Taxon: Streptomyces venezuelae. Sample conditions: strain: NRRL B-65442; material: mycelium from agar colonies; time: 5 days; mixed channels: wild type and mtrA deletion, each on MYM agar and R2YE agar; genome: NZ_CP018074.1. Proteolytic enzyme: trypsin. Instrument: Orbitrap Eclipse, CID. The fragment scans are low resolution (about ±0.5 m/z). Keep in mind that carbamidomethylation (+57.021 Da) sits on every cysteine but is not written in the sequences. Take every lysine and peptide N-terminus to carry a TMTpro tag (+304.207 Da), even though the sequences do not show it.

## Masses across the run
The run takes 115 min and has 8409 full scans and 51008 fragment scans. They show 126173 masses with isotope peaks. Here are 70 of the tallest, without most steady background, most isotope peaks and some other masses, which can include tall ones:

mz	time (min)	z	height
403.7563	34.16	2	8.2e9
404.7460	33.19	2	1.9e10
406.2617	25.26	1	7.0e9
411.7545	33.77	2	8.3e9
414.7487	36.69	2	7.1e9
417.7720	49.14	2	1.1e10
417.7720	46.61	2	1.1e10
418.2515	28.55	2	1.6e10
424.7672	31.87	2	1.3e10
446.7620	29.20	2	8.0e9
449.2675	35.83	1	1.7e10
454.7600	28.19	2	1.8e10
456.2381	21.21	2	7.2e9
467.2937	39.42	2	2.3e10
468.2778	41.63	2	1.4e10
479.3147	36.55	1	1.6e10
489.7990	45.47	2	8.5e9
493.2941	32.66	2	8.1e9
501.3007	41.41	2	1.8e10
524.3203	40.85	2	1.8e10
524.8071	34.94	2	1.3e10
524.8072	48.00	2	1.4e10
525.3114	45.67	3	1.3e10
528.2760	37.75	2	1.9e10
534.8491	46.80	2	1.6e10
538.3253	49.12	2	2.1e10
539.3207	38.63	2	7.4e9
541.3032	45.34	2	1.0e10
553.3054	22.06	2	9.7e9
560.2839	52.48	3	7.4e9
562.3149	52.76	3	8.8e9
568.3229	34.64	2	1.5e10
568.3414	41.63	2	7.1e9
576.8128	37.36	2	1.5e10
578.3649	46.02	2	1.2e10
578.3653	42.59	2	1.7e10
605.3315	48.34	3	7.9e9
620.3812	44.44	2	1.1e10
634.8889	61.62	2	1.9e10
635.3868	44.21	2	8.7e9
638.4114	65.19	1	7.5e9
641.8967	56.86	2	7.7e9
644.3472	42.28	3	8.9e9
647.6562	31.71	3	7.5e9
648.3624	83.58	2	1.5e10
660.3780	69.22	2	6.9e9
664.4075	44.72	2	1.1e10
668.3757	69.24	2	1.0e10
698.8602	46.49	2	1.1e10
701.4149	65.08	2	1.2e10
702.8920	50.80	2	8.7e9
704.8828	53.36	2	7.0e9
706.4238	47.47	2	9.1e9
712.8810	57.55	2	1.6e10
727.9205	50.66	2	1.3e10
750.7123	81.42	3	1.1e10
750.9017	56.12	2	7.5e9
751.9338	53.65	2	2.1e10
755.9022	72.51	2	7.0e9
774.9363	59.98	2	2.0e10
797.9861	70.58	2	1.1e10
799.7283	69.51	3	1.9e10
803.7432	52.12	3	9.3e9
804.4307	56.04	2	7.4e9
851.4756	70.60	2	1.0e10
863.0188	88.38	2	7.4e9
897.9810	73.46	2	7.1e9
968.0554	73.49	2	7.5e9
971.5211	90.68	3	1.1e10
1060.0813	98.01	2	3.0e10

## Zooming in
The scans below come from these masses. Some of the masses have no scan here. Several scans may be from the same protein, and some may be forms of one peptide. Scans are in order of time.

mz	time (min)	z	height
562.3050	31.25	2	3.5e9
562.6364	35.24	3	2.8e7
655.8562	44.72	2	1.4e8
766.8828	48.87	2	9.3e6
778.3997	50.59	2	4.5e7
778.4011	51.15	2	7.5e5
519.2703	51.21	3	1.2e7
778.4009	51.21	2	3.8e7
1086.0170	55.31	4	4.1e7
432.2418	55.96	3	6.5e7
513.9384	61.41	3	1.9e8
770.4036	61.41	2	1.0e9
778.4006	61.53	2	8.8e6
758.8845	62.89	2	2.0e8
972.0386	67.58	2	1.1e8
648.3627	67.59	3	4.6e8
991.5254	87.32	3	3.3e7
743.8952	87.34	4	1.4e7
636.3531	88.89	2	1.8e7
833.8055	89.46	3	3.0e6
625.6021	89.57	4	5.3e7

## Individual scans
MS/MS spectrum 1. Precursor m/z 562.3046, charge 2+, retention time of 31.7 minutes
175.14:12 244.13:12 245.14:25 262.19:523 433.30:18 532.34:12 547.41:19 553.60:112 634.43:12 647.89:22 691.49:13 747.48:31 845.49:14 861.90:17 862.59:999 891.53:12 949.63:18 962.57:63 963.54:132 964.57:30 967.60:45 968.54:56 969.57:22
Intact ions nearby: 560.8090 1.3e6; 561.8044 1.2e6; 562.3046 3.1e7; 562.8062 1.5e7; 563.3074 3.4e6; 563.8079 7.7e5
Sequence: QNSLDSR
How sure: confident, 99%
Alternatives: -
Marked peaks:
175.14: y1
245.14: y2-NH3
262.19: y2
433.30: b1
547.41: b2
553.60: precursor-H2O++
634.43: b3
747.48: b4
845.49: b5-NH3
862.59: b5
949.63: b6

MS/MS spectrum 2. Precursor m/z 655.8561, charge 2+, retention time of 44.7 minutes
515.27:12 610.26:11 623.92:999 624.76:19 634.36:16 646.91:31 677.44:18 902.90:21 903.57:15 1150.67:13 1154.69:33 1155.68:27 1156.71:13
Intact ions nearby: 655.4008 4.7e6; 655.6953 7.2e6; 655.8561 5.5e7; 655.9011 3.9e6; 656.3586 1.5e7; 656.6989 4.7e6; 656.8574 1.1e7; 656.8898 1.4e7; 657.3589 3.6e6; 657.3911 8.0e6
Sequence: SVGEAM[Oxidation]AIGR
How sure: possible, 60%
Alternatives: something else - possible, 40%
Marked peaks:
646.91: precursor-H2O++

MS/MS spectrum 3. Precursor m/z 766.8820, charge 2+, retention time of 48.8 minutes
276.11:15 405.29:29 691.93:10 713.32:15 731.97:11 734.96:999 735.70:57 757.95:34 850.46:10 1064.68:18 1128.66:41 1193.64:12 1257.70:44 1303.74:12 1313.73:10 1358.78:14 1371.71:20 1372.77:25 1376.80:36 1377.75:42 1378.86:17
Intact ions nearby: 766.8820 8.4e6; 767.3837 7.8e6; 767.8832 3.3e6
Sequence: GM[Oxidation]EIVYDETR
How sure: probable, 90%
Alternatives: -
Marked peaks:
405.29: y3
757.95: precursor-H2O++
850.46: b5
1128.66: b7
1257.70: b8
1358.78: b9

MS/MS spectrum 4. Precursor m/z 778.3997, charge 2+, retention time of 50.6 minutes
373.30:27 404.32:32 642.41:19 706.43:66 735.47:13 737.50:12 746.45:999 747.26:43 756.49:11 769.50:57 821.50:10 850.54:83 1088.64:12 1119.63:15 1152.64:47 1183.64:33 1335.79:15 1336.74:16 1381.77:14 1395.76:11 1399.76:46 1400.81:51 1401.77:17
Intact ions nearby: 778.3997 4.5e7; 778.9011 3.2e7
Sequence: VTTEDAM[Oxidation]DVVR
How sure: confident, 99%
Alternatives: -
Marked peaks:
373.30: y3
404.32: b1
706.43: y6
735.47: b4
769.50: precursor-H2O++
850.54: b5
1152.64: y10
1183.64: b8
1381.77: b10

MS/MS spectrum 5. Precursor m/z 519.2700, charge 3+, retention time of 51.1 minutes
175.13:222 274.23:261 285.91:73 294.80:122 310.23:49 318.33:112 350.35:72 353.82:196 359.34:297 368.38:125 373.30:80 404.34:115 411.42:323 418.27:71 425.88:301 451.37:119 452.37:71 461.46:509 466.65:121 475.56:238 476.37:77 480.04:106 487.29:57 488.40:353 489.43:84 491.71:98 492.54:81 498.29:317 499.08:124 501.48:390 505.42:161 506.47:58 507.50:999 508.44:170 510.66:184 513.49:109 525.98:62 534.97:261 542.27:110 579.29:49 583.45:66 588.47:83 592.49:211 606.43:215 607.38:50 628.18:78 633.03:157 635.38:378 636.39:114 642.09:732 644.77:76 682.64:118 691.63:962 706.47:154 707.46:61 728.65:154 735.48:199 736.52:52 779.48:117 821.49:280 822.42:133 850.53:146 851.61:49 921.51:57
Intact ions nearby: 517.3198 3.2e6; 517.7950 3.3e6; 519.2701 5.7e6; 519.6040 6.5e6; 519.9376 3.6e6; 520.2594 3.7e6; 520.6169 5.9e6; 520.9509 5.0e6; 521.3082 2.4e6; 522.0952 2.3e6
The same neutral mass as scan 4, at another charge. The peaks in common include that scan's b1, b4, b5, y3 and y6.
Sequence: VTTEDAM[Oxidation]DVVR
How sure: confident, 99%
Alternatives: -
Marked peaks:
175.13: y1
274.23: y2
318.33: y5++
353.82: y6++
373.30: y3
404.34: b1
411.42: y7++
425.88: b5++
461.46: b6++
487.29: b2-H2O
488.40: y4
489.43: y4 isotope
505.42: b2
506.47: b2 isotope
513.49: precursor-H2O+++
525.98: b7-H2O++
534.97: b7++
583.45: b8-H2O++
588.47: b3-H2O
592.49: b8++
606.43: b3
607.38: b3 isotope
633.03: b9-H2O++
635.38: y5
636.39: y5 isotope
642.09: b9++
682.64: b10-H2O++
691.63: b10++
706.47: y6
735.48: b4
736.52: b4 isotope
821.49: y7
822.42: y7 isotope
850.53: b5
851.61: b5 isotope
921.51: b6

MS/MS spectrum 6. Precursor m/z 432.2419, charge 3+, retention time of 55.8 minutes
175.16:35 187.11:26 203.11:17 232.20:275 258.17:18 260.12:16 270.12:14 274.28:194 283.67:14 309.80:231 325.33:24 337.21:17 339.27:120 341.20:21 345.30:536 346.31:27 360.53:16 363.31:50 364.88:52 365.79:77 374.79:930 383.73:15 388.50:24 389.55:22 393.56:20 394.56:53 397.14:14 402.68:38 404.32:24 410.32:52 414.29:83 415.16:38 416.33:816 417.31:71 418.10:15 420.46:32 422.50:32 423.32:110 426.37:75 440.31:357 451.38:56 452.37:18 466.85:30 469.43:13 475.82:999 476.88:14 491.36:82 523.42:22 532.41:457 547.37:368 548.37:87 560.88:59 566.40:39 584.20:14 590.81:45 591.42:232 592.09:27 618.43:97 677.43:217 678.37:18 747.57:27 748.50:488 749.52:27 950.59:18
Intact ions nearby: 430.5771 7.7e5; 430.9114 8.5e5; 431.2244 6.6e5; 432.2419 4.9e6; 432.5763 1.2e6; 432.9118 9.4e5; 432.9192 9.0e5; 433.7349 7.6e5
Sequence: SVGEAMAIGR
How sure: confident, 99%
Alternatives: -
Marked peaks:
175.16: y1
232.20: y2
274.28: y5++
309.80: y6++
339.27: b4++
345.30: y3
402.68: y8++
416.33: y4
417.31: y4 isotope
440.31: b6++
466.85: b7-H2O++
475.82: b7++
491.36: b2
523.42: b8-H2O++
532.41: b8++
547.37: y5
560.88: b9++
618.43: y6
677.43: b4
678.37: b4 isotope
747.57: y7
748.50: b5
749.52: b5 isotope
950.59: b7

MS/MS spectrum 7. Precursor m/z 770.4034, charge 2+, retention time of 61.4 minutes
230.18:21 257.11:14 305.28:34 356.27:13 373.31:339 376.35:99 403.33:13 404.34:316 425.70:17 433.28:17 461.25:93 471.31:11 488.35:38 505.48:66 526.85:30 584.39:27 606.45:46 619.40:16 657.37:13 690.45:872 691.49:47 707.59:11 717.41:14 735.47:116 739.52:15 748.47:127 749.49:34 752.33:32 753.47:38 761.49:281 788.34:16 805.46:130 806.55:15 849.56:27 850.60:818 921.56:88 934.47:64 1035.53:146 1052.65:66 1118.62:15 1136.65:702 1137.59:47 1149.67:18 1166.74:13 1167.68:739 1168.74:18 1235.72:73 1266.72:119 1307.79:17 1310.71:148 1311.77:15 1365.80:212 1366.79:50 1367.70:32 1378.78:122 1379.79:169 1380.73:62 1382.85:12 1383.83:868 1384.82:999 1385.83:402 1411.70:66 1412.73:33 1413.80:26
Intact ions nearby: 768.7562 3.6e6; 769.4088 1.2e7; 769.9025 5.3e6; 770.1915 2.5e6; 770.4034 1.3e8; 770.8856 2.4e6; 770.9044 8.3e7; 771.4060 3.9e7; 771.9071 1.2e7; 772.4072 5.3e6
Against scan 4, the neutral mass is about 15.99 Da lighter. Recurring here: that scan's b1, b4, b5 and y3. Moved by the same mass: scan 4's b8 to 1167.68, b10 to 1365.80, y6 to 690.45, y10 to 1136.65.
Sequence: VTTEDAMDVVR
How sure: confident, 99%
Alternatives: -
Marked peaks:
373.31: y3
376.35: a1
404.34: b1
488.35: y4
505.48: b2
606.45: b3
690.45: y6
691.49: y6 isotope
735.47: b4
761.49: precursor-H2O++
805.46: y7
806.55: y7 isotope
850.60: b5
921.56: b6
934.47: y8
1035.53: y9
1052.65: b7
1118.62: y10-H2O
1136.65: y10
1137.59: y10 isotope
1149.67: b8-H2O
1167.68: b8
1168.74: b8 isotope
1266.72: b9
1365.80: b10
1366.79: b10 isotope

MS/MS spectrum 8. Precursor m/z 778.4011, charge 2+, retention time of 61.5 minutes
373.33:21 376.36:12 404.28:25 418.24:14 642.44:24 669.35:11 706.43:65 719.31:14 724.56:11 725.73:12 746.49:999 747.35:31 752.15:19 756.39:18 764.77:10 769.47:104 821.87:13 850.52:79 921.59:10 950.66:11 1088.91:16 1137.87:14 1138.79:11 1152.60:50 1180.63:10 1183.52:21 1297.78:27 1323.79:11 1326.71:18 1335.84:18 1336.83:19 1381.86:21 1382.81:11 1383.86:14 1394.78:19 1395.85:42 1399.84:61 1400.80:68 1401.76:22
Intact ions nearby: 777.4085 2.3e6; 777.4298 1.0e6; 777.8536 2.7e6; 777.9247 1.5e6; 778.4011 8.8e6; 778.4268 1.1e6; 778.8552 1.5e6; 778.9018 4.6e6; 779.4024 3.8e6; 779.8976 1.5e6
The same neutral mass as scan 5, in a different charge state, but 10 min later. The peaks in common include that scan's b1, b5, b6, y3 and y6.
Sequence: VTTEDAM[Oxidation]DVVR
How sure: confident, 99%
Alternatives: -
Marked peaks:
373.33: y3
404.28: b1
706.43: y6
769.47: precursor-H2O++
850.52: b5
921.59: b6
1152.60: y10
1183.52: b8
1381.86: b10
1382.81: b10 isotope

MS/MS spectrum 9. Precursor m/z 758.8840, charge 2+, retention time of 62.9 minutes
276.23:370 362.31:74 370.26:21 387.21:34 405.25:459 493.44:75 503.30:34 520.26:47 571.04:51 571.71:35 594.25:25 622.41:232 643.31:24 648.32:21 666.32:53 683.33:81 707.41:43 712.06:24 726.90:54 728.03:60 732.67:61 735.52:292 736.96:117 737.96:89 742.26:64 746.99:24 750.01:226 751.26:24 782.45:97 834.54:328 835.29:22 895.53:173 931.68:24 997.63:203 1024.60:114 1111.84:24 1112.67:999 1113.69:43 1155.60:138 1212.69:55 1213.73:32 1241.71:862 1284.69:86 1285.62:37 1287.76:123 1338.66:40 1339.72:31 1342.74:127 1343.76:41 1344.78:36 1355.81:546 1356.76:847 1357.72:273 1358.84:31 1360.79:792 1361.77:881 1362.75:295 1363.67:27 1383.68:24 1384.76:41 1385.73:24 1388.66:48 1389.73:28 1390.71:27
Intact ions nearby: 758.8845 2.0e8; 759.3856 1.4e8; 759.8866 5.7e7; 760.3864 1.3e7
Compared with scan 3, the neutral mass is about 16.00 Da lighter. Shared peaks include that scan's y3. Moved by the same mass: that scan's b5 to 834.54, b7 to 1112.67, b8 to 1241.71, b9 to 1342.74.
Sequence: GMEIVYDETR
How sure: confident, 99%
Alternatives: -
Marked peaks:
276.23: y2
362.31: b1
387.21: y3-H2O
405.25: y3
493.44: b2
503.30: y4-NH3
520.26: y4
622.41: b3
666.32: y5-NH3
683.33: y5
707.41: a4
735.52: b4
750.01: precursor-H2O++
782.45: y6
834.54: b5
895.53: y7
997.63: b6
1024.60: y8
1112.67: b7
1113.69: b7 isotope
1155.60: y9
1241.71: b8
1342.74: b9
1343.76: b9 isotope

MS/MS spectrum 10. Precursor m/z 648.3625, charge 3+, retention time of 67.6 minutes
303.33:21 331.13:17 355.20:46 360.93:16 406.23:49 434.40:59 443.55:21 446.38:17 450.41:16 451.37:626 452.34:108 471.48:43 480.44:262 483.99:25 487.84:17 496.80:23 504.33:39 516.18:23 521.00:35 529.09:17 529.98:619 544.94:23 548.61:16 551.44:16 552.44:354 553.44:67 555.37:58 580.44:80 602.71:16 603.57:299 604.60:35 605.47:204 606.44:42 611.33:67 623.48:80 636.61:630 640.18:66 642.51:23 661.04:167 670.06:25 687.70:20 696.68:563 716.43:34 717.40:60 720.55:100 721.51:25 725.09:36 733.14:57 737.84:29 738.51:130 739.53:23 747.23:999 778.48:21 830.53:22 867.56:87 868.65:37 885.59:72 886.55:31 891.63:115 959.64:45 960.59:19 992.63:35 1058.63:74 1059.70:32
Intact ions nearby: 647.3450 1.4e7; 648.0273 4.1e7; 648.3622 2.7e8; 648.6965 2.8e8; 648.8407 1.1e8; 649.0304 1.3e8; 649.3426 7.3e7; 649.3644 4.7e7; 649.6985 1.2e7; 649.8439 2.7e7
Sequence: AGATPQEVFDATK
How sure: confident, 99%
Alternatives: -
Marked peaks:
451.37: y1
452.34: y1 isotope
480.44: b7++
504.33: b3
529.98: b8++
552.44: y2
553.44: y2 isotope
603.57: b9++
605.47: b4
623.48: y3
661.04: b10++ or y9-H2O++
670.06: y9++
696.68: b11++
720.55: y10++
738.51: y4
739.53: y4 isotope
747.23: b12++
830.53: b6
867.56: y5-H2O
868.65: y5-H2O isotope
885.59: y5
886.55: y5 isotope
959.64: b7
960.59: b7 isotope
1058.63: b8
1059.70: b8 isotope

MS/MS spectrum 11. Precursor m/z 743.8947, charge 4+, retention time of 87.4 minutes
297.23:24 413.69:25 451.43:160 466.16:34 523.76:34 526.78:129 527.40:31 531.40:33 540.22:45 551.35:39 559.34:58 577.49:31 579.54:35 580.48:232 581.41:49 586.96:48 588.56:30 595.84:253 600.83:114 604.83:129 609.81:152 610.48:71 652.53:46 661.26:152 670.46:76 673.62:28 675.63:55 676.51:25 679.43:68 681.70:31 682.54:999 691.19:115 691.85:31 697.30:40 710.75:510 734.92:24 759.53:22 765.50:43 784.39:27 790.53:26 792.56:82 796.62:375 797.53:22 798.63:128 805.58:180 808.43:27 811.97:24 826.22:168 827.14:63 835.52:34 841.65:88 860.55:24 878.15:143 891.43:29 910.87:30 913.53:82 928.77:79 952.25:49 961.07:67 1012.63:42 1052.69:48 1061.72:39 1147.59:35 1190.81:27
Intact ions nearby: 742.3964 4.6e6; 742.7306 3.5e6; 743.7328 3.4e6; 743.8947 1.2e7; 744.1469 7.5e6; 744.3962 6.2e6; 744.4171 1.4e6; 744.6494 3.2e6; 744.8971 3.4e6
Sequence: TDPEIADATYVEPITPEFVEK
How sure: confident, 99%
Alternatives: -
Marked peaks:
451.43: y1
526.78: y6++
580.48: y2
581.41: y2 isotope
609.81: b9++
679.43: y3
682.54: b10-H2O++ or y9++
691.19: b10++
796.62: y11++
805.58: b12++
860.55: b5
878.15: y12++
913.53: b6-H2O
928.77: y13++
961.07: b15++
1052.69: y6
1147.59: b18++

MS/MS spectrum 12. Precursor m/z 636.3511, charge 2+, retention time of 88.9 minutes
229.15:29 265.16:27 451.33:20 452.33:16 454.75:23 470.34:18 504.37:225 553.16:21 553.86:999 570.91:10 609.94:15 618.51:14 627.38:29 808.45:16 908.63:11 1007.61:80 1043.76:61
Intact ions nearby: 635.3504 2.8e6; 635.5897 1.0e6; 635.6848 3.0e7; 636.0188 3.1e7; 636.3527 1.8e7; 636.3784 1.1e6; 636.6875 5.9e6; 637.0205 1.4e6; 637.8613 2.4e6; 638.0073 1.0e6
Sequence: AAFAQDVVF
How sure: probable, 90%
Alternatives: -
Marked peaks:
265.16: y2
627.38: precursor-H2O++
908.63: b6
1007.61: b7

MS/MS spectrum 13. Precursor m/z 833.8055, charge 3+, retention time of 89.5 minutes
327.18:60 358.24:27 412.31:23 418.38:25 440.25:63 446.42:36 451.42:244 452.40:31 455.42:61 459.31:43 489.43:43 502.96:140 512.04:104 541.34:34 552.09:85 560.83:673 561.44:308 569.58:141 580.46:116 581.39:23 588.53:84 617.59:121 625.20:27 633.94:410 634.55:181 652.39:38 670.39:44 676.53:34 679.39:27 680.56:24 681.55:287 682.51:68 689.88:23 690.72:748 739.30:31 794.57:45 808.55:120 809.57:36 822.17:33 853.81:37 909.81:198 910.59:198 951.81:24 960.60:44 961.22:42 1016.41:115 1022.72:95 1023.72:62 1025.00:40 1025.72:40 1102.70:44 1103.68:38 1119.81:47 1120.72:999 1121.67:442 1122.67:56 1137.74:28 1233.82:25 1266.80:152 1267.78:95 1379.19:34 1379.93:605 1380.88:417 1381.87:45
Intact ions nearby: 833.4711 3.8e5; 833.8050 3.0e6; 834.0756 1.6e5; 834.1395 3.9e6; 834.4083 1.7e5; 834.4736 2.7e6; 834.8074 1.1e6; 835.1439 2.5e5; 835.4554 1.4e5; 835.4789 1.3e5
Sequence: LAVGYTLDEIPNDITEK
How sure: probable, 90%
Alternatives: -
Marked peaks:
418.38: b1
451.42: y1
452.40: y1 isotope
489.43: b2
512.04: b7++
569.58: b8++
580.46: y2
581.39: y2 isotope
588.53: b3
617.59: y8++
633.94: b9++
681.55: y3
682.51: y3 isotope
690.72: b10++
794.57: y4
808.55: b5
809.57: b5 isotope
960.60: b15++
1016.41: b16-H2O++
1022.72: b7
1102.70: y7-H2O
1119.81: b8-H2O
1120.72: y7
1121.67: y7 isotope
1137.74: b8
1233.82: y8
1266.80: b9
1267.78: b9 isotope
1379.93: b10
1380.88: b10 isotope

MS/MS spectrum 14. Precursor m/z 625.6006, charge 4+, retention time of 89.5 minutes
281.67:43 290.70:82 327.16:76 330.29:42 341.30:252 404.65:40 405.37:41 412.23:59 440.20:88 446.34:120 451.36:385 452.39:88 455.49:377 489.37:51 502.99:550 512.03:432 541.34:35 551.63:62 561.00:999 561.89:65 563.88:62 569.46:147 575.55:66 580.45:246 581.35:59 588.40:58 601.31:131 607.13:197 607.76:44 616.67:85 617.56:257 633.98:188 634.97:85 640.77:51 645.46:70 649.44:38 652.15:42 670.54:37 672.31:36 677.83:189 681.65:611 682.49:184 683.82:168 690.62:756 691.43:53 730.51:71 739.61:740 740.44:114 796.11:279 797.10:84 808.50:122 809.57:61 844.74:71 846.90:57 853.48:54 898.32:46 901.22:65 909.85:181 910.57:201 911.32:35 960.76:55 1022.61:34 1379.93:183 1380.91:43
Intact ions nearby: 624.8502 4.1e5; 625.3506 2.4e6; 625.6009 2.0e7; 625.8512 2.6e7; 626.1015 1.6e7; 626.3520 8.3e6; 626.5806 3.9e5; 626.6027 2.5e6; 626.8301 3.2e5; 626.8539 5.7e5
Same neutral mass as scan 13, at another charge and at about the same time. Shared peaks include scan 13's b8++, b9++, b10, b10++, b15++, y1, y2 and y3.
Sequence: LAVGYTLDEIPNDITEK
How sure: confident, 99%
Alternatives: -
Marked peaks:
290.70: y2++
341.30: y3++
451.36: y1
452.39: y1 isotope
455.49: y5++ or b6++
489.37: b2
512.03: b7++
569.46: b8++
580.45: y2
581.35: y2 isotope
588.40: b3
617.56: y8++ or a4
633.98: b9++
645.46: b4
681.65: y3
682.49: y3 isotope
690.62: b10++
739.61: y10++
796.11: y11++ or b12++
808.50: b5
809.57: b5 isotope
844.74: b13-H2O++
846.90: y12++
901.22: b14-H2O++
909.85: y5 or b6
960.76: b15++
1022.61: b7
1379.93: b10
1380.91: b10 isotope

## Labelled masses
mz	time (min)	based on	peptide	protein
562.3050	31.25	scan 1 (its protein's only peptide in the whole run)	QNSLDSR	lepB (rests on one peptide)
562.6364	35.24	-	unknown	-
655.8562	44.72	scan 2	SVGEAM[Oxidation]AIGR (uncertain)	carB, if the peptide is right
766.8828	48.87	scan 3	GM[Oxidation]EIVYDETR	carB
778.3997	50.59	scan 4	VTTEDAM[Oxidation]DVVR	argB
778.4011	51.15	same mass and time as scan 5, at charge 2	VTTEDAM[Oxidation]DVVR	argB
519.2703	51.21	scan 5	VTTEDAM[Oxidation]DVVR	argB
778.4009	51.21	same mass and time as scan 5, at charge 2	VTTEDAM[Oxidation]DVVR	argB
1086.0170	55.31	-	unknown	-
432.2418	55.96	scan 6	SVGEAMAIGR	carB
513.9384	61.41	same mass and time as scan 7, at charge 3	VTTEDAMDVVR	argB
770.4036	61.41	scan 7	VTTEDAMDVVR	argB
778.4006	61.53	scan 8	VTTEDAM[Oxidation]DVVR	argB
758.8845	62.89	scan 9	GMEIVYDETR	carB
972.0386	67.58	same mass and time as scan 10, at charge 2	AGATPQEVFDATK	carB
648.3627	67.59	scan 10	AGATPQEVFDATK	carB
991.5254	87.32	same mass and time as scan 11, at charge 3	TDPEIADATYVEPITPEFVEK	carB
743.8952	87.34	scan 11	TDPEIADATYVEPITPEFVEK	carB
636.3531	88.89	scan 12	AAFAQDVVF	argB
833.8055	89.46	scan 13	LAVGYTLDEIPNDITEK	carB
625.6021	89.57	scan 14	LAVGYTLDEIPNDITEK	carB

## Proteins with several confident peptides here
- Scans 3, 6, 9, 10, 11, 13 and 14: 5 peptides of Carbamoyl phosphate synthase large chain (carB, A0A5P2B7S5). These scans cover residues 56-76, 332-348, 385-394, 447-459 and 727-736 of its 1102 residues. Scan 2 may belong here too.
- Scans 4, 5, 7, 8 and 12: 2 peptides of Acetylglutamate kinase (argB, A0A5P2B6D9). These scans cover residues 49-57 and 94-104 of its 307 residues.